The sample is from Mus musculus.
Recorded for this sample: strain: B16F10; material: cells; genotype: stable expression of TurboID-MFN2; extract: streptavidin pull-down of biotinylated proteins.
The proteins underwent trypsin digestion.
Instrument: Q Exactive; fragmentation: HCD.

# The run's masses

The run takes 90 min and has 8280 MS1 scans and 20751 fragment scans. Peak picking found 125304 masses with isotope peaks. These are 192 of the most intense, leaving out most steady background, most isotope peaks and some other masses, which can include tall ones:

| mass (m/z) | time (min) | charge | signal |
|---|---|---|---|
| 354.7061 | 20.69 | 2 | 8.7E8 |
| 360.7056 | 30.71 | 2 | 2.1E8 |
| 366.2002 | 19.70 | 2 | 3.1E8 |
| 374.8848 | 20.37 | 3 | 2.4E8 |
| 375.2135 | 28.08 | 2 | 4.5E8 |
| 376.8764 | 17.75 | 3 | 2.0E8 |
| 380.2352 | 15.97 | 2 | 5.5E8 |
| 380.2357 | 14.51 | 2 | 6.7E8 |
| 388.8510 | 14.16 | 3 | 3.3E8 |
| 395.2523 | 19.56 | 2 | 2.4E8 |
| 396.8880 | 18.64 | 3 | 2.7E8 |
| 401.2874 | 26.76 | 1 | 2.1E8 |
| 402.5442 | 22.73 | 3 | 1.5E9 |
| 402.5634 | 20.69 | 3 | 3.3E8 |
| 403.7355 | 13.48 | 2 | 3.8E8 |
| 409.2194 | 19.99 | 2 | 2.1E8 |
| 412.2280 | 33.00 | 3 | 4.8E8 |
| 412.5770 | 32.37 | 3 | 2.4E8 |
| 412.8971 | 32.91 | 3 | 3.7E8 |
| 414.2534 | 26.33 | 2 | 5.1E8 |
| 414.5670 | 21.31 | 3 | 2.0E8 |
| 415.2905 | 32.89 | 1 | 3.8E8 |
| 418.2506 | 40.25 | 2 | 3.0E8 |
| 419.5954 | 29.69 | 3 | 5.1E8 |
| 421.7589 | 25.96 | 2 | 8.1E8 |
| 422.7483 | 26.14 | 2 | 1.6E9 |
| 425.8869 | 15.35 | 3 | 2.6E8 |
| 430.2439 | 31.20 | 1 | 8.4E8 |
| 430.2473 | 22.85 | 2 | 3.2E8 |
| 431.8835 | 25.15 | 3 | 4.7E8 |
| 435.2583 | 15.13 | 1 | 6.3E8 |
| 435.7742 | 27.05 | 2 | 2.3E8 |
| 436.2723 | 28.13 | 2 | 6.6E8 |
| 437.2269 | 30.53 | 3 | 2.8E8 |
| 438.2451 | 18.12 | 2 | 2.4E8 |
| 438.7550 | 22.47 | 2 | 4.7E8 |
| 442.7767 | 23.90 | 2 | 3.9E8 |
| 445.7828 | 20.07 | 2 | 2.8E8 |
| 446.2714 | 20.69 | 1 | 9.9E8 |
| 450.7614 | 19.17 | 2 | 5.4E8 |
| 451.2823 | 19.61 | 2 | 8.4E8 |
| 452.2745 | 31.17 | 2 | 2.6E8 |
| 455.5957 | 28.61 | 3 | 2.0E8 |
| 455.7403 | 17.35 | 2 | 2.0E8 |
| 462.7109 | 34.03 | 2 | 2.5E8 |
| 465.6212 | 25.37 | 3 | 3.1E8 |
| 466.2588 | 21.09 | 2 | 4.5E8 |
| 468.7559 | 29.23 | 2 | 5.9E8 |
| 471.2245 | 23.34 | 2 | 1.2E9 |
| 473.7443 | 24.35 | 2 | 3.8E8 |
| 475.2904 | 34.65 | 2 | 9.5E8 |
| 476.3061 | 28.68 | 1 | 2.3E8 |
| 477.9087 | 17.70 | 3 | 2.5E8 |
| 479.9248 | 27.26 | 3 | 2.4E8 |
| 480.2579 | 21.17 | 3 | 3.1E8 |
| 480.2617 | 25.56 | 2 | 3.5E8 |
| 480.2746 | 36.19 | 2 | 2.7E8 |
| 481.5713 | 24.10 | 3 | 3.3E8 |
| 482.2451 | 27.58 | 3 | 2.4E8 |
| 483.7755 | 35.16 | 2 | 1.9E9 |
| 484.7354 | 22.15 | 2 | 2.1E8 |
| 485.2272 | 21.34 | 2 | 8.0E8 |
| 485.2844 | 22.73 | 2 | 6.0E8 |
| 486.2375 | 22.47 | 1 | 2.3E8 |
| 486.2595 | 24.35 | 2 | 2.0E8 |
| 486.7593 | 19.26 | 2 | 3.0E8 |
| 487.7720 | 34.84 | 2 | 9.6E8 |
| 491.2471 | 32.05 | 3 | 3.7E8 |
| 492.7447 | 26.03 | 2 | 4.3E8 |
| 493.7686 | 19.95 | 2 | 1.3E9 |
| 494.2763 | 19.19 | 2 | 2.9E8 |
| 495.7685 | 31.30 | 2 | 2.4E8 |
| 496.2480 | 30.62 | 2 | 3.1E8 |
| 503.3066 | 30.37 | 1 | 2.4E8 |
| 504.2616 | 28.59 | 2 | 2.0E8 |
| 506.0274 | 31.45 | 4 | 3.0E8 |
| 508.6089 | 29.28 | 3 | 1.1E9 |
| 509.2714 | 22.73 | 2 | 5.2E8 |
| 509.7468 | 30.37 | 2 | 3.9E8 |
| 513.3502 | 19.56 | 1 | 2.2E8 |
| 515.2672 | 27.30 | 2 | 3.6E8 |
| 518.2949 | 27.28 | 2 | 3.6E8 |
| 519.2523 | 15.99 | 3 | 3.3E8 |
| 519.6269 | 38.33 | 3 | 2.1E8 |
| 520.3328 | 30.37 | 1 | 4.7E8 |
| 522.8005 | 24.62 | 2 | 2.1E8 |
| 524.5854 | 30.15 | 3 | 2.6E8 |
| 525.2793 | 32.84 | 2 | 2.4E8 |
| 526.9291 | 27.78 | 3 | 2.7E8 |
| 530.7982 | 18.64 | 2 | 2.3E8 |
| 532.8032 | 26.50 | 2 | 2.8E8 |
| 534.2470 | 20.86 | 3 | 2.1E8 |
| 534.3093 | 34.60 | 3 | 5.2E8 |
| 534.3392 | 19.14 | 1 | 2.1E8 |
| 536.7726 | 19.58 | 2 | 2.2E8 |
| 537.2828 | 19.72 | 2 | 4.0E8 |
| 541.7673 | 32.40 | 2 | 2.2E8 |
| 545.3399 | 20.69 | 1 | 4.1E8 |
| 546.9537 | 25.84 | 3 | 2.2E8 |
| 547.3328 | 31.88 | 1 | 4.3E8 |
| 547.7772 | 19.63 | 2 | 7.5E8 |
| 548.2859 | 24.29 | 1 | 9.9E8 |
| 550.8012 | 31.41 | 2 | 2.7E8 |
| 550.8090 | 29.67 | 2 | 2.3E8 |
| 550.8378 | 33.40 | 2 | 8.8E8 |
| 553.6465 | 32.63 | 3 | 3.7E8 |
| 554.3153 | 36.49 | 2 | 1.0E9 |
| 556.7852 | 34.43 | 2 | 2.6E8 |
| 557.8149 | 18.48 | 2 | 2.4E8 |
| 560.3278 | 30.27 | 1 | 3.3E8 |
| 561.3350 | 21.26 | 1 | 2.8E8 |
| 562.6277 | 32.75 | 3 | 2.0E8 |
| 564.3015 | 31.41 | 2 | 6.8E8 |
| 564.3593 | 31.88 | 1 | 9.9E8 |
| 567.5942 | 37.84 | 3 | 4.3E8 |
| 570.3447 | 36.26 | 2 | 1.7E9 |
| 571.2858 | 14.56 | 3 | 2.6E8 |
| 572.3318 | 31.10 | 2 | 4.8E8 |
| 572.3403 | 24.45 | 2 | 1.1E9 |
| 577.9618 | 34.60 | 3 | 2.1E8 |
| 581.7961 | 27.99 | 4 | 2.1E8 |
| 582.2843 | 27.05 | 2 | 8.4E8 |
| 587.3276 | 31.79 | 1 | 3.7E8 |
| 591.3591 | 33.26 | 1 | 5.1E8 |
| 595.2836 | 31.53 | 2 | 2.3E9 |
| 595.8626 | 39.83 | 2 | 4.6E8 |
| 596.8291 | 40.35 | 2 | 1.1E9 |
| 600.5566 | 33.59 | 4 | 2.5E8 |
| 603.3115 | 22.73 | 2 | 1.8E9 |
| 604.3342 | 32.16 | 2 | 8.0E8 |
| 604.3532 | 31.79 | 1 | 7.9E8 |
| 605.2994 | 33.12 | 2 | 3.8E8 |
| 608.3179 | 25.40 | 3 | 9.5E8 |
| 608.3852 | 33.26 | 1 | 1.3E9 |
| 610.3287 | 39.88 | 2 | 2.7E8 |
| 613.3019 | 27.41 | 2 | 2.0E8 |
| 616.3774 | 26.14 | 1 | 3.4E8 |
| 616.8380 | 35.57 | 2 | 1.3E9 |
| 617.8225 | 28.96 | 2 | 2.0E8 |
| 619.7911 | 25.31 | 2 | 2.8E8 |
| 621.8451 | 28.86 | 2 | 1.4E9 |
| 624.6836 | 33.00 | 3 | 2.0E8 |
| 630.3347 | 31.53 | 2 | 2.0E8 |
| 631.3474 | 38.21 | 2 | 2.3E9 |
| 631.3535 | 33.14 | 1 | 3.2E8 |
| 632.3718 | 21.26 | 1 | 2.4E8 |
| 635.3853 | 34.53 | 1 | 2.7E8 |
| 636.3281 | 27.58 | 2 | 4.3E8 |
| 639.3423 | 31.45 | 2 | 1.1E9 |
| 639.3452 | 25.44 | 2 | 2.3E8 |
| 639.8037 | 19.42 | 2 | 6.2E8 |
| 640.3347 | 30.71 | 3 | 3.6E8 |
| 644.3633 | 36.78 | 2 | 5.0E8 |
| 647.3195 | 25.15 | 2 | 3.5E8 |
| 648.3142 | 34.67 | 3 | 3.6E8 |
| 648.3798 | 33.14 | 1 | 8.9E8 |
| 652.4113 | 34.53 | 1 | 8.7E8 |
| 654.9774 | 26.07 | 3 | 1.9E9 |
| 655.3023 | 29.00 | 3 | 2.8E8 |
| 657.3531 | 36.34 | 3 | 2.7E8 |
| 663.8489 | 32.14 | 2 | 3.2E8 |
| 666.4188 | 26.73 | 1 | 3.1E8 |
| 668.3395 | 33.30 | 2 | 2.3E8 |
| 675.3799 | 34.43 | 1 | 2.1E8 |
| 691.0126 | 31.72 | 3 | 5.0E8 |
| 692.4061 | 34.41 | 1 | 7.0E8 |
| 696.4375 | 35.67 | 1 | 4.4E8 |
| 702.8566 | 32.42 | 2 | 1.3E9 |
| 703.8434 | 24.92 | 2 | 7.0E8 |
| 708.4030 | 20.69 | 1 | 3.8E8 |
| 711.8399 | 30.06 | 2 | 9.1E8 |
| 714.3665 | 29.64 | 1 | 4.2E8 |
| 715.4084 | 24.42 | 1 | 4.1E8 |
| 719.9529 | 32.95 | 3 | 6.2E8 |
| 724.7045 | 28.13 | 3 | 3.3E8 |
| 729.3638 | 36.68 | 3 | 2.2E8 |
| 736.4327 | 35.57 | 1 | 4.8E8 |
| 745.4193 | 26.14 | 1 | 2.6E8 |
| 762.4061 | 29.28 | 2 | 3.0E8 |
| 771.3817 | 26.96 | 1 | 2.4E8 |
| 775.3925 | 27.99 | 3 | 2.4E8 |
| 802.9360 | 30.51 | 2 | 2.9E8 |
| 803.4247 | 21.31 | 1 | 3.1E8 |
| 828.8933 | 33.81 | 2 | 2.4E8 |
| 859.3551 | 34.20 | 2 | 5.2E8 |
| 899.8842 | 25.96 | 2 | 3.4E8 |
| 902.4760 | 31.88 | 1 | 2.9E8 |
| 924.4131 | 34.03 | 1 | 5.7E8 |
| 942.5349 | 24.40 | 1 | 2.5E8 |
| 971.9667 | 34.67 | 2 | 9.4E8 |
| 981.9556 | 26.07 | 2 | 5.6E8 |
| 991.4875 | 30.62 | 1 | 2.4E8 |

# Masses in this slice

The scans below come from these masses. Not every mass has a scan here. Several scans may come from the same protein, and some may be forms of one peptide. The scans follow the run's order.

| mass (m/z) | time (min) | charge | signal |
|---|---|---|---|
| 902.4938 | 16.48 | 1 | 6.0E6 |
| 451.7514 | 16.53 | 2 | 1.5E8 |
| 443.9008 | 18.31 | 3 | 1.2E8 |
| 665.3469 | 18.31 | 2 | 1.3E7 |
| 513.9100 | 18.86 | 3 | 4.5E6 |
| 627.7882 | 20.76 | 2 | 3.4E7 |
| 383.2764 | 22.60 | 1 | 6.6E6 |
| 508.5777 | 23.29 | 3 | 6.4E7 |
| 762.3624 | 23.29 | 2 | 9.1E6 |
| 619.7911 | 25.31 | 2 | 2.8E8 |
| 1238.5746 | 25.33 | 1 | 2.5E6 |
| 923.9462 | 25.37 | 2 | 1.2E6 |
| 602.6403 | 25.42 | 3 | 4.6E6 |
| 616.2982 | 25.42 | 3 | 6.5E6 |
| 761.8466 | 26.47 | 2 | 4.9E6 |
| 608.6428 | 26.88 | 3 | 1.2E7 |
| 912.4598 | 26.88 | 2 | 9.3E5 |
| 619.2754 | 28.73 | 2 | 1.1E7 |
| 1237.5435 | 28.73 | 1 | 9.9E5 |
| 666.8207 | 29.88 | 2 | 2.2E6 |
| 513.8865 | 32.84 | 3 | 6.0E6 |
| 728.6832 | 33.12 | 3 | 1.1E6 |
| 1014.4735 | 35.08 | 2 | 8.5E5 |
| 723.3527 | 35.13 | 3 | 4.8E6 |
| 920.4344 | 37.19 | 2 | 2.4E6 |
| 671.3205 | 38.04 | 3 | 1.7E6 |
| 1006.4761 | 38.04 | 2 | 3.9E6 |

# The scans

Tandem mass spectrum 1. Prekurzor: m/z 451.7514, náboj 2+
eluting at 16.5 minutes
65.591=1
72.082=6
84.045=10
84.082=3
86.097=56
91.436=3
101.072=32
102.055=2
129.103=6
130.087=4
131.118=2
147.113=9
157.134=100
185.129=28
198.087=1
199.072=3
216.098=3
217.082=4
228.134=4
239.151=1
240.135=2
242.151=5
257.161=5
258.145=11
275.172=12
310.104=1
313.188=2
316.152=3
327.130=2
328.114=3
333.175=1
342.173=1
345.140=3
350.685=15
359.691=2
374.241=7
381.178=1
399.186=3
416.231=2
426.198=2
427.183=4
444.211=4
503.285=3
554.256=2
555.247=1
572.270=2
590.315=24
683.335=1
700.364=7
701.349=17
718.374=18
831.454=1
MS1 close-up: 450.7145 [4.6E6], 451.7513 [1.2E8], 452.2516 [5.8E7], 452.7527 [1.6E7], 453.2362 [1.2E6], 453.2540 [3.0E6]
Possible peptides:
  ALQSEVQK, 0.99
Source protein: a variant or close relative of Kinectin (Ktn1, Q61595)
Fragment assignments:
147.113  y(1) +K
275.172  y(2) +Q
374.241  y(3) +V
503.285  y(4) +E
590.315  y(5) +S
718.374  y(6) +Q
359.691  y(6)^2+
831.454  y(7) +L
416.231  y(7)^2+
185.129  b(2) +AL
313.188  b(3) +Q
129.103  y(1)-H2O
130.087  y(1)-NH3
257.161  y(2)-H2O
258.145  y(2)-NH3
700.364  y(6)-H2O
701.349  y(6)-NH3
350.685  y(6)-H2O^2+
157.134  a(2)
198.087  int QS-H2O
199.072  int SE-H2O
216.098  int QS
217.082  int SE
228.134  int VQ
242.151  int LQ
316.152  int SEV
327.130  int QSE-H2O
345.140  int QSE
444.211  int QSEV
72.082  Imm-V
84.045  Imm-E-H2O
84.082  Imm-K-NH3
86.097  Imm-L/I
101.072  Imm-Q
102.055  Imm-E

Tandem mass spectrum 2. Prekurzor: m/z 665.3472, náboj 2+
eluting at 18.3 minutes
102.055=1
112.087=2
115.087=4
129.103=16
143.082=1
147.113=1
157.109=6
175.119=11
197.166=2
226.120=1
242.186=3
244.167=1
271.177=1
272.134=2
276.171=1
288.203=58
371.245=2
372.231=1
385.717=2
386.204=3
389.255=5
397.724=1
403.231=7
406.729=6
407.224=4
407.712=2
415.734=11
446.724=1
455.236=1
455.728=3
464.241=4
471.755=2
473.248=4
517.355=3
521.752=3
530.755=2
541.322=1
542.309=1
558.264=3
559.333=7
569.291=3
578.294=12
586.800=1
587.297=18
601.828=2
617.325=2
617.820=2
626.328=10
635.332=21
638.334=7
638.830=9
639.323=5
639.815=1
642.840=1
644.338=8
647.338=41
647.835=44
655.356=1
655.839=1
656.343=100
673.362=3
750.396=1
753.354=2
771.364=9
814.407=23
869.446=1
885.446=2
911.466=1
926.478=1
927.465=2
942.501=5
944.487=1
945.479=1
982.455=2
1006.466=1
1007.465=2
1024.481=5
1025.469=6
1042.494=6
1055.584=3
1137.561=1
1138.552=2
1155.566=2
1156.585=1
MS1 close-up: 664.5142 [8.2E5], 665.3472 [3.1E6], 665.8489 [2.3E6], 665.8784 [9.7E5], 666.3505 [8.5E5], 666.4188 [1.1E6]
Possible peptides:
  AALEDRDRDLR, 0.99
Source protein: a variant or close relative of Kinectin (Ktn1, Q61595)
Fragment assignments:
175.119  y(1) +R
288.203  y(2) +L
403.231  y(3) +D
559.333  y(4) +R
415.734  y(6)^2+ +RD
945.479  y(7) +D
473.248  y(7)^2+
143.082  b(2) +AA
656.343  b(6)
771.364  b(7) +D
927.465  b(8) +R
464.241  b(8)^2+
1042.494  b(9) +D
521.752  b(9)^2+
578.294  b(10)^2+ +L
157.109  y(1)-H2O
271.177  y(2)-NH3
386.204  y(3)-NH3
541.322  y(4)-H2O
542.309  y(4)-NH3
406.729  y(6)-H2O^2+
407.224  y(6)-NH3^2+
753.354  b(7)-H2O
455.236  b(8)-H2O^2+
455.728  b(8)-NH3^2+
1024.481  b(9)-H2O
1025.469  b(9)-NH3
1137.561  b(10)-H2O
1138.552  b(10)-NH3
569.291  b(10)-H2O^2+
115.087  a(2)
272.134  int DR
102.055  Imm-E
112.087  Imm-R-NH3

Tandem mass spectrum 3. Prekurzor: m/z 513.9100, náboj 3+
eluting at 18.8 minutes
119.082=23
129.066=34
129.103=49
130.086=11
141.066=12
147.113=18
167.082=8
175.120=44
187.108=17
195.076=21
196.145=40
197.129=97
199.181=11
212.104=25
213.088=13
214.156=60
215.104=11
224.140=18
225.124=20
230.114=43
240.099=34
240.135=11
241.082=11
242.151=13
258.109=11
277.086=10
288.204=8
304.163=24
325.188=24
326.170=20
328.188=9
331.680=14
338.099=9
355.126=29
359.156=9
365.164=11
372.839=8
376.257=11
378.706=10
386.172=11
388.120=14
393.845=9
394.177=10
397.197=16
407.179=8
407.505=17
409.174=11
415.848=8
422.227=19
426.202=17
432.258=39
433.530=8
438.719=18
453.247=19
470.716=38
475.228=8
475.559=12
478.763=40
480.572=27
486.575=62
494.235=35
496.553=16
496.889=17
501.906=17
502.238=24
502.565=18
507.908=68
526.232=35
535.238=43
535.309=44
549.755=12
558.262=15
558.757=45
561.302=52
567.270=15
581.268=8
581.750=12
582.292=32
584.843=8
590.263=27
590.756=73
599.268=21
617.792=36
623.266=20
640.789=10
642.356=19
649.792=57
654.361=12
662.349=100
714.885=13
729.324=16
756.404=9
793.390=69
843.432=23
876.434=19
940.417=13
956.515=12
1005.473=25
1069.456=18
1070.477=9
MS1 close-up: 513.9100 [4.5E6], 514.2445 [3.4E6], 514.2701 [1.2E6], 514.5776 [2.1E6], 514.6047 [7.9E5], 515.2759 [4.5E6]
Possible peptides:
  QLTQEM(+15.99)MTEKER, 0.99
Source protein: a variant or close relative of Kinectin (Ktn1, Q61595)
Fragment assignments:
175.120  y(1) +R
304.163  y(2) +E
432.258  y(3) +K
561.302  y(4) +E
662.349  y(5) +T
331.680  y(5)^2+
793.390  y(6) +M
397.197  y(6)^2+
470.716  y(7)^2+ +M(+15.99)
535.238  y(8)^2+ +E
599.268  y(9)^2+ +Q
649.792  y(10)^2+ +T
433.530  y(10)^3+
242.151  b(2) +QL
438.719  y(7)-CH4SO^2+
1005.473  y(8)-CH4SO
526.232  y(8)-H2O^2+
567.270  y(9)-CH4SO^2+
590.263  y(9)-H2O^2+
590.756  y(9)-NH3^2+
617.792  y(10)-CH4SO^2+
640.789  y(10)-H2O^2+
224.140  b(2)-H2O
225.124  b(2)-NH3
325.188  b(3)-H2O
326.170  b(3)-NH3
453.247  b(4)-H2O
582.292  b(5)-H2O
729.324  b(6)-H2O
214.156  a(2)
507.908  prec-H2O^3+
212.104  int TQ-H2O
230.114  int TQ
240.099  int QE-H2O
258.109  int QE
277.086  int EM(+15.99)
359.156  int TQE

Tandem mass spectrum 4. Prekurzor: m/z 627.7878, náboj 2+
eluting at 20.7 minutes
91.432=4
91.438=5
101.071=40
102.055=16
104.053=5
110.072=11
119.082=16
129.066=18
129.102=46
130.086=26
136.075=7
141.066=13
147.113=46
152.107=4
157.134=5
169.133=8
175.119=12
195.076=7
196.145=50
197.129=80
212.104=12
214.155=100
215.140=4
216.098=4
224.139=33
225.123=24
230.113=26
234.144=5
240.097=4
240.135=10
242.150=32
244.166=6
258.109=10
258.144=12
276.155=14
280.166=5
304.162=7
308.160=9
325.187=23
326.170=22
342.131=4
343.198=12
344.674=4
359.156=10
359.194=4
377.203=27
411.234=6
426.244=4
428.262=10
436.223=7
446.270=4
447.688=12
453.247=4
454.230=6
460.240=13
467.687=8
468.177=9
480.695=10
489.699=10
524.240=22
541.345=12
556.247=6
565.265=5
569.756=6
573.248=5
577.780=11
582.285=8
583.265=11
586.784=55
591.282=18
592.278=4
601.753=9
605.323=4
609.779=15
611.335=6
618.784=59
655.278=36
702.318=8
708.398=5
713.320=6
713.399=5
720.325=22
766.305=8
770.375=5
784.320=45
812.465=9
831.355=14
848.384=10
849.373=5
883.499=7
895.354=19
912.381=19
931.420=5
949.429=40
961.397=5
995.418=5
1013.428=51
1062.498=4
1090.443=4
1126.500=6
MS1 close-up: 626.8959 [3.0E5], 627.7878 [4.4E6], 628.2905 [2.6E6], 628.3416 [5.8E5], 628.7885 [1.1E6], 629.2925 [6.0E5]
Relative to scan 3, the neutral mass is about 285.15 Da lighter. The peaks in common include scan 3's b(2). Shifted by that mass: that scan's y(3) to 147.113 (y(1) here), y(4) to 276.155 (y(2) here), y(5) to 377.203 (y(3) here).
Possible peptides:
  QLTQEMM(+15.99)TEK, 0.98
Source protein: a variant or close relative of Kinectin (Ktn1, Q61595)
Fragment assignments:
147.113  y(1) +K
276.155  y(2) +E
377.203  y(3) +T
524.240  y(4) +M(+15.99)
655.278  y(5) +M
784.320  y(6) +E
912.381  y(7) +Q
1013.428  y(8) +T
242.150  b(2) +QL
343.198  b(3) +T
129.102  y(1)-H2O
130.086  y(1)-NH3
258.144  y(2)-H2O
359.194  y(3)-H2O
460.240  y(4)-CH4SO
591.282  y(5)-CH4SO
720.325  y(6)-CH4SO
766.305  y(6)-H2O
848.384  y(7)-CH4SO
895.354  y(7)-NH3
447.688  y(7)-H2O^2+
949.429  y(8)-CH4SO
995.418  y(8)-H2O
224.139  b(2)-H2O
225.123  b(2)-NH3
325.187  b(3)-H2O
326.170  b(3)-NH3
453.247  b(4)-H2O
454.230  b(4)-NH3
582.285  b(5)-H2O
101.071  a(1)
214.155  a(2)
618.784  prec-H2O^2+
197.129  int LT-H2O
212.104  int TQ-H2O
215.140  int LT
230.113  int TQ
240.097  int QE-H2O
258.109  int QE
359.156  int TQE
102.055  Imm-E
104.053  Imm-M

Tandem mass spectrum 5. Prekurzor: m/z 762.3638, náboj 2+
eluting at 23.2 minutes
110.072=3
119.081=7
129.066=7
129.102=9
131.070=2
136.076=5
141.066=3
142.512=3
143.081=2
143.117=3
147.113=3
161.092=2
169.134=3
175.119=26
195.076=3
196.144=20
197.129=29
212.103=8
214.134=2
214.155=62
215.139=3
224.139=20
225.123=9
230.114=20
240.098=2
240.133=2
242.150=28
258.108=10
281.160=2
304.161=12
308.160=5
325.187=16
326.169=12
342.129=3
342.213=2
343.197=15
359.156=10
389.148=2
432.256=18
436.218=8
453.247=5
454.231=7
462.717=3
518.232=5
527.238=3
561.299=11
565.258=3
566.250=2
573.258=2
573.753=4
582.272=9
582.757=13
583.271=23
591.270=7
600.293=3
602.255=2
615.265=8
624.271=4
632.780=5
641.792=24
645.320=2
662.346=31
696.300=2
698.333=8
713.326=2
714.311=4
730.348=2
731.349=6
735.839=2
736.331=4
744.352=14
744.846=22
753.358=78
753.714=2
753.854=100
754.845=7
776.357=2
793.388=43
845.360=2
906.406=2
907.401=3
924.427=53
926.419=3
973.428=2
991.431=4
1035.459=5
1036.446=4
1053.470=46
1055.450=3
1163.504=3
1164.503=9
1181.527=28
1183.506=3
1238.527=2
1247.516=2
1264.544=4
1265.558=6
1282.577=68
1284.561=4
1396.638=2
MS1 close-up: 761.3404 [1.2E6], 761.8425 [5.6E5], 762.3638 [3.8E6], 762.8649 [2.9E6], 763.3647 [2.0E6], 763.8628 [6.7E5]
Against scan 3, this peptide measures about 16.00 Da lighter. The peaks in common include that scan's b(2), y(1), y(2), y(3), y(4), y(5) and y(6). Moved by the same mass, divided by the ion's charge: scan 3's y(7)^2+ to 462.717, y(8)^2+ to 527.238, y(9)^2+ to 591.270, y(10)^2+ to 641.792.
Possible peptides:
  QLTQEMMTEKER, 0.99
Source protein: a variant or close relative of Kinectin (Ktn1, Q61595)
Fragment assignments:
175.119  y(1) +R
304.161  y(2) +E
432.256  y(3) +K
561.299  y(4) +E
662.346  y(5) +T
793.388  y(6) +M
924.427  y(7) +M
462.717  y(7)^2+
1053.470  y(8) +E
527.238  y(8)^2+
1181.527  y(9) +Q
591.270  y(9)^2+
1282.577  y(10) +T
641.792  y(10)^2+
698.333  y(11)^2+ +L
242.150  b(2) +QL
343.197  b(3) +T
600.293  b(5) +QE
645.320  y(5)-NH3
776.357  y(6)-NH3
907.401  y(7)-NH3
1035.459  y(8)-H2O
1036.446  y(8)-NH3
518.232  y(8)-H2O^2+
1164.503  y(9)-NH3
582.757  y(9)-NH3^2+
1265.558  y(10)-NH3
632.780  y(10)-H2O^2+
224.139  b(2)-H2O
225.123  b(2)-NH3
325.187  b(3)-H2O
326.169  b(3)-NH3
453.247  b(4)-H2O
454.231  b(4)-NH3
583.271  b(5)-NH3
713.326  b(6)-H2O
714.311  b(6)-NH3
845.360  b(7)-NH3
214.155  a(2)
753.358  prec-H2O^2+
753.854  prec-NH3^2+
197.129  int LT-H2O
212.103  int TQ-H2O
215.139  int LT
230.114  int TQ
240.098  int QE-H2O
258.108  int QE
359.156  int TQE
389.148  int QEM

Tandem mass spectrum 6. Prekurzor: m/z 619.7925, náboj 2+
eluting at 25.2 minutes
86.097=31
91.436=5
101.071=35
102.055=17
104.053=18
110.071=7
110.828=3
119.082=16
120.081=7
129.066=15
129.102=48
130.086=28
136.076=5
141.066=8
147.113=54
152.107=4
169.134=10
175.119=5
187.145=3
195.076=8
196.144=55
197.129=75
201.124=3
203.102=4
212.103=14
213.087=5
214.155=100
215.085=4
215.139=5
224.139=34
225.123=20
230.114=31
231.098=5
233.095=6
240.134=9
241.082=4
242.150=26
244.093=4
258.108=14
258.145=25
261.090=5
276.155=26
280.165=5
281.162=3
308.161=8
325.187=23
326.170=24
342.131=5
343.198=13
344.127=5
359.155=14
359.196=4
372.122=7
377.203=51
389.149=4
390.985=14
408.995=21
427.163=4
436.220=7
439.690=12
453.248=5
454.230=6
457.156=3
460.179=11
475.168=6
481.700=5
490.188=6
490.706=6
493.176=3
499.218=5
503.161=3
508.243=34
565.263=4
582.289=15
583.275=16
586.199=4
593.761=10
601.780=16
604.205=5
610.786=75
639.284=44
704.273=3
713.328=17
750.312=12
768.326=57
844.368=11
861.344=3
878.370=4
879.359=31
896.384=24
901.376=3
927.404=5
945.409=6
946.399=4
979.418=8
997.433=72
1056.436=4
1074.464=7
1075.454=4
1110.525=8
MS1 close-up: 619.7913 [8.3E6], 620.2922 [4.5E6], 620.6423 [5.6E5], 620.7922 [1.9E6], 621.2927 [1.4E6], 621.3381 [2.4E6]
Compared with scan 4, the neutral mass is about 15.99 Da lighter. The peaks in common include that scan's b(2), b(3), y(1), y(2) and y(3). Shifted by that mass: that scan's y(4) to 508.243, y(5) to 639.284, y(6) to 768.326, y(7) to 896.384, y(8) to 997.433.
Possible peptides:
  QLTQEMMTEK, 0.99
Source protein: a variant or close relative of Kinectin (Ktn1, Q61595)
Fragment assignments:
147.113  y(1) +K
276.155  y(2) +E
377.203  y(3) +T
508.243  y(4) +M
639.284  y(5) +M
768.326  y(6) +E
896.384  y(7) +Q
997.433  y(8) +T
499.218  y(8)^2+
1110.525  y(9) +L
242.150  b(2) +QL
343.198  b(3) +T
129.102  y(1)-H2O
130.086  y(1)-NH3
258.145  y(2)-H2O
359.196  y(3)-H2O
750.312  y(6)-H2O
878.370  y(7)-H2O
879.359  y(7)-NH3
439.690  y(7)-H2O^2+
979.418  y(8)-H2O
490.706  y(8)-NH3^2+
224.139  b(2)-H2O
225.123  b(2)-NH3
325.187  b(3)-H2O
326.170  b(3)-NH3
453.248  b(4)-H2O
454.230  b(4)-NH3
582.289  b(5)-H2O
583.275  b(5)-NH3
713.328  b(6)-H2O
844.368  b(7)-H2O
945.409  b(8)-H2O
946.399  b(8)-NH3
1074.464  b(9)-H2O
101.071  a(1)
214.155  a(2)
610.786  prec-H2O^2+
187.145  int LT-CO
197.129  int LT-H2O
203.102  int TE-CO
212.103  int TQ-H2O
213.087  int TE-H2O
215.085  int MT-H2O
215.139  int LT
230.114  int TQ
231.098  int TE
233.095  int MT
258.108  int QE
261.090  int EM
359.155  int TQE
389.149  int QEM
493.176  int EMMT
86.097  Imm-L/I
102.055  Imm-E
104.053  Imm-M

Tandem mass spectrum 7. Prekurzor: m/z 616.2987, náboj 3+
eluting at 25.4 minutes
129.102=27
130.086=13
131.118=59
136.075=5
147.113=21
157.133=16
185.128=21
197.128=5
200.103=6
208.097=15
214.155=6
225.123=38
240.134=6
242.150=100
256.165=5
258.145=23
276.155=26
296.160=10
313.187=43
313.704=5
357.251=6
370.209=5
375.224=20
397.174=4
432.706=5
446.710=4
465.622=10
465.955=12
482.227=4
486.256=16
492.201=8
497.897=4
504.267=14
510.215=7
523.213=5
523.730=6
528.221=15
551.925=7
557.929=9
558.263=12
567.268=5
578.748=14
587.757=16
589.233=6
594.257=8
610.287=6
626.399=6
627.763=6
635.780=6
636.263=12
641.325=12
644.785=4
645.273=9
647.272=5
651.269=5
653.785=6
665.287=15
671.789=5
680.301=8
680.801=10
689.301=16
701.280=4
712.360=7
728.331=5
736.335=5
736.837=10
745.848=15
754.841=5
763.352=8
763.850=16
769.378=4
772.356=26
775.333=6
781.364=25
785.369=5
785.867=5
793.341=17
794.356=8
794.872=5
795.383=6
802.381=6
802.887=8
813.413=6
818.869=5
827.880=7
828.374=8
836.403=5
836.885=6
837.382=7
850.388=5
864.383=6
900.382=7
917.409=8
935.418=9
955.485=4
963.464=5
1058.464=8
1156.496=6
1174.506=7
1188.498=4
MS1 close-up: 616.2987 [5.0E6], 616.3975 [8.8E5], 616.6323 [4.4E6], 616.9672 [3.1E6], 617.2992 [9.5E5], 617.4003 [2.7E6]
Possible peptides:
  LQALANEQAATAHEVEK with an aluminium ion in place of three protons (+23.958 Da) (unlocalised), 0.90
Source protein: a variant or close relative of Kinectin (Ktn1, Q61595)
Fragment assignments:
147.113  y(1) +K
276.155  y(2) +E
375.224  y(3) +V
504.267  y(4) +E
641.325  y(5) +H
712.360  y(6) +A
813.413  y(7) +T
955.485  y(9) +AA
242.150  b(2) +LQ
313.187  b(3) +A
736.837  b(14)^2+
129.102  y(1)-H2O
130.086  y(1)-NH3
258.145  y(2)-H2O
486.256  y(4)-H2O
225.123  b(2)-NH3
296.160  b(3)-NH3
728.331  b(14)-NH3^2+
214.155  a(2)
256.165  int ALA
370.209  int ALAN

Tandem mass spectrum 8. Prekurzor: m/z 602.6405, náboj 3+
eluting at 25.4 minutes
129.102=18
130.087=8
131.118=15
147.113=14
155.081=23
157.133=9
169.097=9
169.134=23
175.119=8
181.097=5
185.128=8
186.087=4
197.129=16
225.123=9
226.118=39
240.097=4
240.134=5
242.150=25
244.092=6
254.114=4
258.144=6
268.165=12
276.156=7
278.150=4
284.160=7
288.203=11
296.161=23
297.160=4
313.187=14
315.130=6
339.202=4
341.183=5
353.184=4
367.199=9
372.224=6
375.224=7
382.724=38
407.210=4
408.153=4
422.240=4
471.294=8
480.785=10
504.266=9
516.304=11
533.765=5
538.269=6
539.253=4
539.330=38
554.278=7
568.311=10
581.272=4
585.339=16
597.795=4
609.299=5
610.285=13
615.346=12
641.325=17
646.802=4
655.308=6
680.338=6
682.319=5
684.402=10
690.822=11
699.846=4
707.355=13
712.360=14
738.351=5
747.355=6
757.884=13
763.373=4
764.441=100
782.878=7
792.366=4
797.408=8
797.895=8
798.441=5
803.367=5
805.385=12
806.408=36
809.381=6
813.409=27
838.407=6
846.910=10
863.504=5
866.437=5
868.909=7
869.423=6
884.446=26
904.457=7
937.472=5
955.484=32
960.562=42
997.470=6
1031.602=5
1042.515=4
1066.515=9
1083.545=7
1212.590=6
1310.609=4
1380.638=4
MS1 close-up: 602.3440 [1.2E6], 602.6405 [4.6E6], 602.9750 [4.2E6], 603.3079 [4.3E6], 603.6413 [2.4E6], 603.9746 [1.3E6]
Against scan 7, this peptide measures about 40.97 Da lighter. The peaks in common include that scan's y(1), y(2), y(3), y(4), y(5), y(6), y(7) and y(9).
Possible peptides:
  LQALAN(-17.03)EQAATAHEVEK, 0.70
Source protein: a variant or close relative of Kinectin (Ktn1, Q61595), if the peptide is right
Fragment assignments:
147.113  y(1) +K
276.156  y(2) +E
375.224  y(3) +V
504.266  y(4) +E
641.325  y(5) +H
712.360  y(6) +A
813.409  y(7) +T
407.210  y(7)^2+
884.446  y(8) +A
955.484  y(9) +A
1083.545  y(10) +Q
1212.590  y(11) +E
655.308  y(12)^2+ +N(-17.03)
1380.638  y(13) +A
690.822  y(13)^2+
782.878  y(15)^2+ +AL
846.910  y(16)^2+ +Q
242.150  b(2) +LQ
313.187  b(3) +A
129.102  y(1)-H2O
130.087  y(1)-NH3
258.144  y(2)-H2O
866.437  y(8)-H2O
937.472  y(9)-H2O
1066.515  y(10)-NH3
533.765  y(10)-NH3^2+
597.795  y(11)-H2O^2+
838.407  y(16)-NH3^2+
225.123  b(2)-NH3
296.161  b(3)-NH3
904.457  b(9)-H2O
353.184  int ALAN(-17.03)

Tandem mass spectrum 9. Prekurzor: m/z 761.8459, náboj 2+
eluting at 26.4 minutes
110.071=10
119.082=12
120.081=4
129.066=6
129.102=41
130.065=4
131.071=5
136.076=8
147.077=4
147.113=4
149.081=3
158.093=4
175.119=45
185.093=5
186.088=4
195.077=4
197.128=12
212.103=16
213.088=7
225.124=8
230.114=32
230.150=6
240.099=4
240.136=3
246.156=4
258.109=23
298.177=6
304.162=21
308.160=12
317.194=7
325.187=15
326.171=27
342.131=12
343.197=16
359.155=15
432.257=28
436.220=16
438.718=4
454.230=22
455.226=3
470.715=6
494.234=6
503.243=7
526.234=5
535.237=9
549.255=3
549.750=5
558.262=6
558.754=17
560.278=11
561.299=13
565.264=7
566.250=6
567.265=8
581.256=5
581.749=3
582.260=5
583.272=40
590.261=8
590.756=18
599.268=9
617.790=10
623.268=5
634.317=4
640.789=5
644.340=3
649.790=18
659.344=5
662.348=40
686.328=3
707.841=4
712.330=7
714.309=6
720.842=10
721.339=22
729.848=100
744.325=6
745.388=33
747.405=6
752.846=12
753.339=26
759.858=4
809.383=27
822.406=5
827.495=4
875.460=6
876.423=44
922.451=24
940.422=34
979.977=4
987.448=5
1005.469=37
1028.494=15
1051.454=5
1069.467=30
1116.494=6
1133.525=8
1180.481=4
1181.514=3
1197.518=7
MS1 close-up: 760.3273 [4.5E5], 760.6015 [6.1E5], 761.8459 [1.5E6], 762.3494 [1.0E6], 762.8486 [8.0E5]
Against scan 3, the neutral mass is about 17.03 Da lighter. Recurring here: scan 3's y(2), y(3), y(4), y(5), y(7)^2+, y(8)^2+, y(9)^2+ and y(10)^2+. Moved by the same mass: that scan's b(2) to 225.124.
Possible peptides:
  (-17.03)-QLTQEMM(+15.99)TEKER, 0.99
Source protein: a variant or close relative of Kinectin (Ktn1, Q61595)
Fragment assignments:
175.119  y(1) +R
304.162  y(2) +E
432.257  y(3) +K
561.299  y(4) +E
662.348  y(5) +T
809.383  y(6) +M(+15.99)
940.422  y(7) +M
470.715  y(7)^2+
1069.467  y(8) +E
535.237  y(8)^2+
1197.518  y(9) +Q
599.268  y(9)^2+
649.790  y(10)^2+ +T
225.124  b(2) +(-17.03)-QL
326.171  b(3) +T
454.230  b(4) +Q
583.272  b(5) +E
714.309  b(6) +M
158.093  y(1)-NH3
644.340  y(5)-H2O
745.388  y(6)-CH4SO
876.423  y(7)-CH4SO
438.718  y(7)-CH4SO^2+
1005.469  y(8)-CH4SO
1051.454  y(8)-H2O
526.234  y(8)-H2O^2+
1133.525  y(9)-CH4SO
567.265  y(9)-CH4SO^2+
590.261  y(9)-H2O^2+
590.756  y(9)-NH3^2+
617.790  y(10)-CH4SO^2+
640.789  y(10)-H2O^2+
308.160  b(3)-H2O
436.220  b(4)-H2O
565.264  b(5)-H2O
566.250  b(5)-NH3
197.128  a(2)
298.177  a(3)
729.848  prec-CH4SO^2+
752.846  prec-H2O^2+
753.339  prec-NH3^2+
212.103  int TQ-H2O
230.114  int TQ
240.099  int QE-H2O
258.109  int QE
325.187  int LTQ-H2O
343.197  int LTQ
359.155  int TQE

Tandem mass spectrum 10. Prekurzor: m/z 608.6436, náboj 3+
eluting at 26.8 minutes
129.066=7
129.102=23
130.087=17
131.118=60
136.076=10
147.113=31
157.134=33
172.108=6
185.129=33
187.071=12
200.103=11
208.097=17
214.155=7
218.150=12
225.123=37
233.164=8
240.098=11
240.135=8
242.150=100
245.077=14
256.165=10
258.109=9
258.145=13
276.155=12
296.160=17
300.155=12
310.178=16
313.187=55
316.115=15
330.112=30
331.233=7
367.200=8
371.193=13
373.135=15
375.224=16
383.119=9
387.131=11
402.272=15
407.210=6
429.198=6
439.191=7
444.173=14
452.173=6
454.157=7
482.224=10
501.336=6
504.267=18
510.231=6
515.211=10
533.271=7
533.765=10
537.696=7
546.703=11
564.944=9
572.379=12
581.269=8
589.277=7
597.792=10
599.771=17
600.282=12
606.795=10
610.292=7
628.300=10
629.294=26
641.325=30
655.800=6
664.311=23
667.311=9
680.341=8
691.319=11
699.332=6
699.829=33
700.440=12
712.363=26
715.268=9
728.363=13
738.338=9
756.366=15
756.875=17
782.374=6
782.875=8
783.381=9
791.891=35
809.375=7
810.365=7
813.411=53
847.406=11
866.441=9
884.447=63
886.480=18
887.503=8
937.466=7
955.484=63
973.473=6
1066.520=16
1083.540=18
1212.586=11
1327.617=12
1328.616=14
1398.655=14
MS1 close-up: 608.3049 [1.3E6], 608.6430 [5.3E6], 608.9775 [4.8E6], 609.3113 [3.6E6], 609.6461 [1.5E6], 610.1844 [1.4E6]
Compared with scan 7, this peptide measures about 22.97 Da lighter. The peaks in common include that scan's y(1), y(2), y(3), y(4), y(5), y(6), y(7) and y(9).
Possible peptides:
  LQALAN(+0.98)EQAATAHEVEK, 0.99
Source protein: a variant or close relative of Kinectin (Ktn1, Q61595)
Fragment assignments:
147.113  y(1) +K
276.155  y(2) +E
375.224  y(3) +V
504.267  y(4) +E
641.325  y(5) +H
712.363  y(6) +A
813.411  y(7) +T
407.210  y(7)^2+
884.447  y(8) +A
955.484  y(9) +A
1083.540  y(10) +Q
1212.586  y(11) +E
606.795  y(11)^2+
1327.617  y(12) +N(+0.98)
664.311  y(12)^2+
1398.655  y(13) +A
699.829  y(13)^2+
756.366  y(14)^2+ +L
791.891  y(15)^2+ +A
242.150  b(2) +LQ
313.187  b(3) +A
129.102  y(1)-H2O
130.087  y(1)-NH3
258.145  y(2)-H2O
866.441  y(8)-H2O
937.466  y(9)-H2O
1066.520  y(10)-NH3
533.271  y(10)-H2O^2+
533.765  y(10)-NH3^2+
597.792  y(11)-H2O^2+
655.800  y(12)-NH3^2+
691.319  y(13)-NH3^2+
783.381  y(15)-NH3^2+
847.406  y(16)-NH3^2+
225.123  b(2)-NH3
296.160  b(3)-NH3
214.155  a(2)
157.134  int AL-CO
172.108  int QA-CO
185.129  int AL
187.071  int AN(+0.98)
200.103  int QA
240.098  int EQ-H2O
245.077  int N(+0.98)E
256.165  int ALA
258.109  int EQ
300.155  int LAN(+0.98)
316.115  int AN(+0.98)E
371.193  int ALAN(+0.98)
373.135  int N(+0.98)EQ
429.198  int LAN(+0.98)E
439.191  int TAHE
444.173  int AN(+0.98)EQ
1328.616  y(12) M+1

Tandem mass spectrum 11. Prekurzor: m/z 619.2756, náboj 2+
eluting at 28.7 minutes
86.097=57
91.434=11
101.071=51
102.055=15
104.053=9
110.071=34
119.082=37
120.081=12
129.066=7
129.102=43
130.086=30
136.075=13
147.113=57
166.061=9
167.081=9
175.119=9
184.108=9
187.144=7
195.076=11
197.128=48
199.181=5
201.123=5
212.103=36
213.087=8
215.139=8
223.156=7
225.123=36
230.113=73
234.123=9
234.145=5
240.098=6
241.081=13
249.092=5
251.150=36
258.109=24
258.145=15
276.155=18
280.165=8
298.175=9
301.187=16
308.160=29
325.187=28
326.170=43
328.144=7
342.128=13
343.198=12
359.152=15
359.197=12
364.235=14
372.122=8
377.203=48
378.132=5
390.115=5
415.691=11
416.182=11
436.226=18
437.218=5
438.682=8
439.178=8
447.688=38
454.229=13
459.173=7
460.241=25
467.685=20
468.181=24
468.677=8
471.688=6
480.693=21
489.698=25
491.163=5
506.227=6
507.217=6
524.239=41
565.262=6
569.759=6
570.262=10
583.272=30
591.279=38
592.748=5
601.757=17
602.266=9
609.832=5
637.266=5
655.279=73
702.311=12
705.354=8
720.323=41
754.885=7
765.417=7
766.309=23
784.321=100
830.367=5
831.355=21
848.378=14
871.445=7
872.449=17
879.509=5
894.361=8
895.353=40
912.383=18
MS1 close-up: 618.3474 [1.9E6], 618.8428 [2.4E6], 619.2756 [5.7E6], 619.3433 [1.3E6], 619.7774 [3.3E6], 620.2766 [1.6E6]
Compared with scan 4, this peptide measures about 17.02 Da lighter. Recurring here: scan 4's y(1), y(2), y(3), y(4), y(5), y(6) and y(7). Moved by the same mass: that scan's b(2) to 225.123, b(3) to 326.170.
Possible peptides:
  (-17.03)-QLTQEMM(+15.99)TEK, 0.99
Source protein: a variant or close relative of Kinectin (Ktn1, Q61595)
Fragment assignments:
147.113  y(1) +K
276.155  y(2) +E
377.203  y(3) +T
524.239  y(4) +M(+15.99)
655.279  y(5) +M
328.144  y(5)^2+
784.321  y(6) +E
912.383  y(7) +Q
507.217  y(8)^2+ +T
225.123  b(2) +(-17.03)-QL
326.170  b(3) +T
454.229  b(4) +Q
583.272  b(5) +E
129.102  y(1)-H2O
130.086  y(1)-NH3
258.145  y(2)-H2O
460.241  y(4)-CH4SO
506.227  y(4)-H2O
591.279  y(5)-CH4SO
637.266  y(5)-H2O
720.323  y(6)-CH4SO
766.309  y(6)-H2O
848.378  y(7)-CH4SO
894.361  y(7)-H2O
895.353  y(7)-NH3
447.688  y(7)-H2O^2+
308.160  b(3)-H2O
565.262  b(5)-H2O
197.128  a(2)
298.175  a(3)
187.144  int LT-CO
212.103  int TQ-H2O
215.139  int LT
230.113  int TQ
240.098  int QE-H2O
249.092  int M(+15.99)T
258.109  int QE
325.187  int LTQ-H2O
343.198  int LTQ
378.132  int M(+15.99)TE
86.097  Imm-L/I
101.071  Imm-Q
102.055  Imm-E
104.053  Imm-M

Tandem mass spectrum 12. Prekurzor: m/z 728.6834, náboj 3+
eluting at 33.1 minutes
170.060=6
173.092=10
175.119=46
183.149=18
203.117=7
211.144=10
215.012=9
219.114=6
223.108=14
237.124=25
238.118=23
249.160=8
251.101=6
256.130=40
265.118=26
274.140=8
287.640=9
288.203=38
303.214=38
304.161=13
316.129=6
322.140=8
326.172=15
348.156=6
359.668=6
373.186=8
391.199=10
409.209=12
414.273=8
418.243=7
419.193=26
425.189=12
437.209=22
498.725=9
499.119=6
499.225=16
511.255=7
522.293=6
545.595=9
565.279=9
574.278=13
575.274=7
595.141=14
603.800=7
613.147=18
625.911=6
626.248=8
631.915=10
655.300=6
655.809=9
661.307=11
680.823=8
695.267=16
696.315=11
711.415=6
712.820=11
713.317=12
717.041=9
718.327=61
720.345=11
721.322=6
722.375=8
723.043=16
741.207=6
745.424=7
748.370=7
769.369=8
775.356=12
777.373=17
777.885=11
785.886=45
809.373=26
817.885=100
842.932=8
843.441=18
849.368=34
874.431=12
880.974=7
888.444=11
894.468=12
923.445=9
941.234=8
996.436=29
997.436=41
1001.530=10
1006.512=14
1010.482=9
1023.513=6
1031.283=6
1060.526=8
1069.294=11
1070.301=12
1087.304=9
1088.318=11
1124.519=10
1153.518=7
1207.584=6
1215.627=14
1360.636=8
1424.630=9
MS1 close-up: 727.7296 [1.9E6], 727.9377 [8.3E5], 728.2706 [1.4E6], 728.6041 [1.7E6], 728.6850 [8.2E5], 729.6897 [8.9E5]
Possible peptides:
  ATTYIPLDNANSNLMM(+15.99)DKR, 0.85
  ATTYIPLDNANSNLM(+15.99)MDKR, 0.10
Too few site-determining ions to place the modification firmly.
Source protein: a variant or close relative of Kinectin (Ktn1, Q61595)
Fragment assignments, taking the likeliest candidate:
175.119  y(1) +R
303.214  y(2) +K
418.243  y(3) +D
565.279  y(4) +M(+15.99)
696.315  y(5) +M
923.445  y(7) +NL
1010.482  y(8) +S
1124.519  y(9) +N
655.300  y(11)^2+ +NA
1424.630  y(12) +D
712.820  y(12)^2+
769.369  y(13)^2+ +L
817.885  y(14)^2+ +P
874.431  y(15)^2+ +I
173.092  b(2) +AT
274.140  b(3) +T
437.209  b(4) +Y
1060.526  b(10)
1360.636  y(12)-CH4SO
680.823  y(12)-CH4SO^2+
785.886  y(14)-CH4SO^2+
809.373  y(14)-NH3^2+
256.130  b(3)-H2O
419.193  b(4)-H2O
409.209  a(4)
326.172  int PLD
511.255  int PLDNA
713.317  y(12)^2+ M+1

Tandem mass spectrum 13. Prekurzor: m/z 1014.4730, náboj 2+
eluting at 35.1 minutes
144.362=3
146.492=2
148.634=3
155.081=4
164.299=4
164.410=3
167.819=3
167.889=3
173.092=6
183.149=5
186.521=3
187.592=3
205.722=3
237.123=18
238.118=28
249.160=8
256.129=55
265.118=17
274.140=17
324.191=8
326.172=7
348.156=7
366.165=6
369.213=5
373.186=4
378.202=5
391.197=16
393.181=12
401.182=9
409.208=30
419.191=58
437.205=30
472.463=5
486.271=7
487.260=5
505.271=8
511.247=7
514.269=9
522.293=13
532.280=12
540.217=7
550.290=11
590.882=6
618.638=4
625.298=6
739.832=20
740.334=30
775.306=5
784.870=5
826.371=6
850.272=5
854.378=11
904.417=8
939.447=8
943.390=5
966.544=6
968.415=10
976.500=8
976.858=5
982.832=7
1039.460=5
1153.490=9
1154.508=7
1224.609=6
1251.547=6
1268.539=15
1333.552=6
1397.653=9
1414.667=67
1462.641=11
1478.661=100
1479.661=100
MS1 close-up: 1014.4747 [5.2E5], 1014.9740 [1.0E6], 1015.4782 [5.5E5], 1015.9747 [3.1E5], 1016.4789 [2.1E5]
Compared with scan 12, this peptide measures about 156.10 Da lighter. Shared peaks include that scan's b(2), b(3) and b(4). Moved by the same mass, divided by the ion's charge: that scan's y(5) to 540.217 (y(4) here), y(8) to 854.378 (y(7) here), y(9) to 968.415 (y(8) here), y(12) to 1268.539 (y(11) here), y(14)^2+ to 739.832 (y(13)^2+ here).
Possible peptides:
  ATTYIPLDNANSNLM(+15.99)MDK, 0.95
Source protein: a variant or close relative of Kinectin (Ktn1, Q61595)
Fragment assignments:
393.181  y(3) +MDK
540.217  y(4) +M(+15.99)
854.378  y(7) +SNL
968.415  y(8) +N
1039.460  y(9) +A
1153.490  y(10) +N
1268.539  y(11) +D
1478.661  y(13) +PL
739.832  y(13)^2+
173.092  b(2) +AT
274.140  b(3) +T
437.205  b(4) +Y
550.290  b(5) +I
904.417  y(8)-CH4SO
1414.667  y(13)-CH4SO
155.081  b(2)-H2O
256.129  b(3)-H2O
419.191  b(4)-H2O
532.280  b(5)-H2O
409.208  a(4)
522.293  a(5)
326.172  int PLD
348.156  int TTY-H2O
366.165  int TTY
378.202  int TYI
625.298  int PLDNAN
740.334  y(13)^2+ M+1
1479.661  y(13) M+1

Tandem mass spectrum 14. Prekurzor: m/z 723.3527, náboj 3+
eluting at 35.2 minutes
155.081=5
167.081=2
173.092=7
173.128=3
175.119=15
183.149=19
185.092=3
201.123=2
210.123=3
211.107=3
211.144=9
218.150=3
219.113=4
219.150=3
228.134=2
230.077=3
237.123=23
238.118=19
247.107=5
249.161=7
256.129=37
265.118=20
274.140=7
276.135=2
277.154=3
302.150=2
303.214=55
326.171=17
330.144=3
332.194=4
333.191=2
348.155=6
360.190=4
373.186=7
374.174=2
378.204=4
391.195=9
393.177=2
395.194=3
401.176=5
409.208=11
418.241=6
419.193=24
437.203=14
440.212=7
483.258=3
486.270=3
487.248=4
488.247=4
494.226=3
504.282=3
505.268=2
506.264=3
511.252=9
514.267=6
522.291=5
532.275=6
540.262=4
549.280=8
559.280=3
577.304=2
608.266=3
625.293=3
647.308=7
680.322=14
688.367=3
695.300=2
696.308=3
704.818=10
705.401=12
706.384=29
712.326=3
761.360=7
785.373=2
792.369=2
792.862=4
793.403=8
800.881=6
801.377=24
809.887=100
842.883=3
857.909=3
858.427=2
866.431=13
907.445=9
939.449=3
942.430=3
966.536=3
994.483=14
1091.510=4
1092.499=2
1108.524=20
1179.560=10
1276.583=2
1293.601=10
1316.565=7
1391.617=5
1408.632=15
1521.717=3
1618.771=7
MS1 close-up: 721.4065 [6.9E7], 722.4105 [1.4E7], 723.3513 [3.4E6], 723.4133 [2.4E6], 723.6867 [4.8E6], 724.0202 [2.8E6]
Compared with scan 12, the neutral mass is about 15.99 Da lighter. Shared peaks include scan 12's b(2), b(3), b(4), y(1), y(2) and y(3). Moved by the same mass: scan 12's y(4) to 549.280, y(5) to 680.322, y(7) to 907.445, y(8) to 994.483, y(9) to 1108.524.
Possible peptides:
  ATTYIPLDNANSNLMMDKR, 0.99
Source protein: a variant or close relative of Kinectin (Ktn1, Q61595)
Fragment assignments:
175.119  y(1) +R
303.214  y(2) +K
418.241  y(3) +D
549.280  y(4) +M
680.322  y(5) +M
793.403  y(6) +L
907.445  y(7) +N
994.483  y(8) +S
1108.524  y(9) +N
1179.560  y(10) +A
1293.601  y(11) +N
647.308  y(11)^2+
1408.632  y(12) +D
704.818  y(12)^2+
1521.717  y(13) +L
761.360  y(13)^2+
1618.771  y(14) +P
809.887  y(14)^2+
866.431  y(15)^2+ +I
173.092  b(2) +AT
274.140  b(3) +T
437.203  b(4) +Y
1276.583  y(11)-NH3
1391.617  y(12)-NH3
696.308  y(12)-NH3^2+
800.881  y(14)-H2O^2+
801.377  y(14)-NH3^2+
857.909  y(15)-NH3^2+
939.449  y(16)-NH3^2+
155.081  b(2)-H2O
256.129  b(3)-H2O
419.193  b(4)-H2O
532.275  b(5)-H2O
409.208  a(4)
183.149  int IP-CO
211.144  int IP
228.134  int NL
230.077  int DN
237.123  int TY-CO
247.107  int TY-H2O
249.161  int YI-CO
265.118  int TY
277.154  int YI
326.171  int PLD
360.190  int TYI-H2O
378.204  int TYI
440.212  int PLDN
511.252  int PLDNA
625.293  int PLDNAN

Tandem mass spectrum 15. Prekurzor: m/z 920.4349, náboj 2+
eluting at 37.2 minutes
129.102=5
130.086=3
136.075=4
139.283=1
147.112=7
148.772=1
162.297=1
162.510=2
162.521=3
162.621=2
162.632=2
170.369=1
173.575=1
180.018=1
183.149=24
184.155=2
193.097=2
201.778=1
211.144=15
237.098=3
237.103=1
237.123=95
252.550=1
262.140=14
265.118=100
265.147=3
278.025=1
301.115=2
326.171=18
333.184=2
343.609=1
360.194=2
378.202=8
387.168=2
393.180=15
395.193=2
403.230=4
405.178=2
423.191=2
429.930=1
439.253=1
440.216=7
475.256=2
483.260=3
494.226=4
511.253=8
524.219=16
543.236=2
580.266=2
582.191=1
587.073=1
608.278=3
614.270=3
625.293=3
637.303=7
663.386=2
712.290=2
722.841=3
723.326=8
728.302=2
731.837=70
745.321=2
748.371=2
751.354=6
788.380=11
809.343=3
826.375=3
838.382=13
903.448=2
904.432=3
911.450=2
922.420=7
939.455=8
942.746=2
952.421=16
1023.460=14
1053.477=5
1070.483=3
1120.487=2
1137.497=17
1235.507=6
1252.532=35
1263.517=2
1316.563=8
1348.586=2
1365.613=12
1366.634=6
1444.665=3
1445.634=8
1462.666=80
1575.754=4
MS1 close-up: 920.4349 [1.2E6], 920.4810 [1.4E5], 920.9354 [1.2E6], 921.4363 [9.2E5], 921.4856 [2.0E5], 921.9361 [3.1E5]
Possible peptides:
  TYIPLDNANSNLMMDK, 0.99
Source protein: a variant or close relative of Kinectin (Ktn1, Q61595)
Fragment assignments:
147.112  y(1) +K
262.140  y(2) +D
393.180  y(3) +M
524.219  y(4) +M
637.303  y(5) +L
751.354  y(6) +N
838.382  y(7) +S
952.421  y(8) +N
1023.460  y(9) +A
1137.497  y(10) +N
1252.532  y(11) +D
1365.613  y(12) +L
1462.666  y(13) +P
731.837  y(13)^2+
1575.754  y(14) +I
788.380  y(14)^2+
265.118  b(2) +TY
378.202  b(3) +I
475.256  b(4) +P
129.102  y(1)-H2O
130.086  y(1)-NH3
1120.487  y(10)-NH3
1235.507  y(11)-NH3
1348.586  y(12)-NH3
1444.665  y(13)-H2O
1445.634  y(13)-NH3
723.326  y(13)-NH3^2+
360.194  b(3)-H2O
237.123  a(2)
183.149  int IP-CO
211.144  int IP
301.115  int DNA
326.171  int PLD
439.253  int IPLD
440.216  int PLDN
511.253  int PLDNA
625.293  int PLDNAN
136.075  Imm-Y

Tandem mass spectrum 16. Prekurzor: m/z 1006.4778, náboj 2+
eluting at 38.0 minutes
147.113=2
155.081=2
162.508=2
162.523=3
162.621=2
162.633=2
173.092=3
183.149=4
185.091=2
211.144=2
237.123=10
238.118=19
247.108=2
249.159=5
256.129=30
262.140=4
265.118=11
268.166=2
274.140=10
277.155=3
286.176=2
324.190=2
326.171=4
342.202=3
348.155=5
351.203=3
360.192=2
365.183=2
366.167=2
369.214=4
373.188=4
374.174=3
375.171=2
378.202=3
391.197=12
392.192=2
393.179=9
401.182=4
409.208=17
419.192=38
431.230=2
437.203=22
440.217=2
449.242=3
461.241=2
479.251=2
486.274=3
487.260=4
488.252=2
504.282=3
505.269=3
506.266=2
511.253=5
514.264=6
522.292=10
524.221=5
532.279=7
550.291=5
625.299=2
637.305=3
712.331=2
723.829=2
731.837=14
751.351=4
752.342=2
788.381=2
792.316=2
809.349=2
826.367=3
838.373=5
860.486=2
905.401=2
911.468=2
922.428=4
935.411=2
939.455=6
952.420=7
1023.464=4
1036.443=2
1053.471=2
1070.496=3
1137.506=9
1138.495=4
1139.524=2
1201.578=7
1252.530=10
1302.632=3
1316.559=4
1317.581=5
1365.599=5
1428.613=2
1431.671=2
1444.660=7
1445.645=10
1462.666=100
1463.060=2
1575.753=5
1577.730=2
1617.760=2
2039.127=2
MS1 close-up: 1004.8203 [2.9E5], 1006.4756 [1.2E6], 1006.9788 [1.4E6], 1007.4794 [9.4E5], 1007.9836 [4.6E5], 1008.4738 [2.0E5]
Against scan 13, the neutral mass is about 15.99 Da lighter. Shared peaks include scan 13's b(2), b(3), b(4), b(5) and y(3). Shifted by that mass: scan 13's y(4) to 524.221, y(7) to 838.373, y(8) to 952.420, y(9) to 1023.464, y(10) to 1137.506.
Possible peptides:
  ATTYIPLDNANSNLMMDK, 0.99
Source protein: a variant or close relative of Kinectin (Ktn1, Q61595)
Fragment assignments:
147.113  y(1) +K
262.140  y(2) +D
393.179  y(3) +M
524.221  y(4) +M
637.305  y(5) +L
751.351  y(6) +N
838.373  y(7) +S
952.420  y(8) +N
1023.464  y(9) +A
1137.506  y(10) +N
1252.530  y(11) +D
1365.599  y(12) +L
1462.666  y(13) +P
731.837  y(13)^2+
1575.753  y(14) +I
788.381  y(14)^2+
173.092  b(2) +AT
274.140  b(3) +T
437.203  b(4) +Y
550.291  b(5) +I
375.171  y(3)-H2O
1444.660  y(13)-H2O
1445.645  y(13)-NH3
155.081  b(2)-H2O
256.129  b(3)-H2O
419.192  b(4)-H2O
532.279  b(5)-H2O
409.208  a(4)
522.292  a(5)
183.149  int IP-CO
211.144  int IP
237.123  int TY-CO
247.108  int TY-H2O
249.159  int YI-CO
265.118  int TY
277.155  int YI
326.171  int PLD
348.155  int TTY-H2O
360.192  int TYI-H2O
366.167  int TTY
378.202  int TYI
440.217  int PLDN
479.251  int TTYI
511.253  int PLDNA
625.299  int PLDNAN

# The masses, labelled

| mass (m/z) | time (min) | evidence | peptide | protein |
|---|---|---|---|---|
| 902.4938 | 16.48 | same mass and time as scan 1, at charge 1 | ALQSEVQK | a variant or close relative of Ktn1 |
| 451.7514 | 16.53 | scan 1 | ALQSEVQK | a variant or close relative of Ktn1 |
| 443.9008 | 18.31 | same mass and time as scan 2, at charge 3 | AALEDRDRDLR | a variant or close relative of Ktn1 |
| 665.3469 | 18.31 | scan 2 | AALEDRDRDLR | a variant or close relative of Ktn1 |
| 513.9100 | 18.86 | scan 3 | QLTQEM(+15.99)MTEKER | a variant or close relative of Ktn1 |
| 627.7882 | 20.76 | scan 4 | QLTQEMM(+15.99)TEK | a variant or close relative of Ktn1 |
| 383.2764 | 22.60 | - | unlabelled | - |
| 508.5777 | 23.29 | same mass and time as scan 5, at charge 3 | QLTQEMMTEKER | a variant or close relative of Ktn1 |
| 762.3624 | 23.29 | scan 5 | QLTQEMMTEKER | a variant or close relative of Ktn1 |
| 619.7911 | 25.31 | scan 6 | QLTQEMMTEK | a variant or close relative of Ktn1 |
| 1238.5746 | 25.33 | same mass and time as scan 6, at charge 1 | QLTQEMMTEK | a variant or close relative of Ktn1 |
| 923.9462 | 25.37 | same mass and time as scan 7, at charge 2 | LQALANEQAATAHEVEK + an aluminium ion in place of three protons (+23.958 Da) (site open) | a variant or close relative of Ktn1 |
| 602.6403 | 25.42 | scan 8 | LQALAN(-17.03)EQAATAHEVEK (uncertain) | a variant or close relative of Ktn1, if the peptide is right |
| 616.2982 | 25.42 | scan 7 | LQALANEQAATAHEVEK and an aluminium ion in place of three protons (+23.958 Da), position not fixed by the fragments | a variant or close relative of Ktn1 |
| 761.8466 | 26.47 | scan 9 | (-17.03)-QLTQEMM(+15.99)TEKER | a variant or close relative of Ktn1 |
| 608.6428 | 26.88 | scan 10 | LQALAN(+0.98)EQAATAHEVEK | a variant or close relative of Ktn1 |
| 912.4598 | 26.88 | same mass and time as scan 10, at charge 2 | LQALAN(+0.98)EQAATAHEVEK | a variant or close relative of Ktn1 |
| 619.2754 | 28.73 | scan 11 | (-17.03)-QLTQEMM(+15.99)TEK | a variant or close relative of Ktn1 |
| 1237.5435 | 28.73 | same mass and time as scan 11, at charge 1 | (-17.03)-QLTQEMM(+15.99)TEK | a variant or close relative of Ktn1 |
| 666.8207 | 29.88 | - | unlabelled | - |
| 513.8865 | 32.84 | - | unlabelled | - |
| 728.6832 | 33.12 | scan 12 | ATTYIPLDNANSNLMM(+15.99)DKR (site uncertain) | a variant or close relative of Ktn1 |
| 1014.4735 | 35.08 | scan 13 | ATTYIPLDNANSNLM(+15.99)MDK | a variant or close relative of Ktn1 |
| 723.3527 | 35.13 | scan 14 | ATTYIPLDNANSNLMMDKR | a variant or close relative of Ktn1 |
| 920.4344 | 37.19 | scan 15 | TYIPLDNANSNLMMDK | a variant or close relative of Ktn1 |
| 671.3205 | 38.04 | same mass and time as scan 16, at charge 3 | ATTYIPLDNANSNLMMDK | a variant or close relative of Ktn1 |
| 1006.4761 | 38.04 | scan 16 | ATTYIPLDNANSNLMMDK | a variant or close relative of Ktn1 |

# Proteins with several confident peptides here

- Scans 1, 2, 3, 4, 5, 6, 7, 9, 10, 11, 12, 13, 14, 15 and 16: 8 peptides of Kinectin (Ktn1, Q61595) or of its close relatives. Scan 8 may belong here too.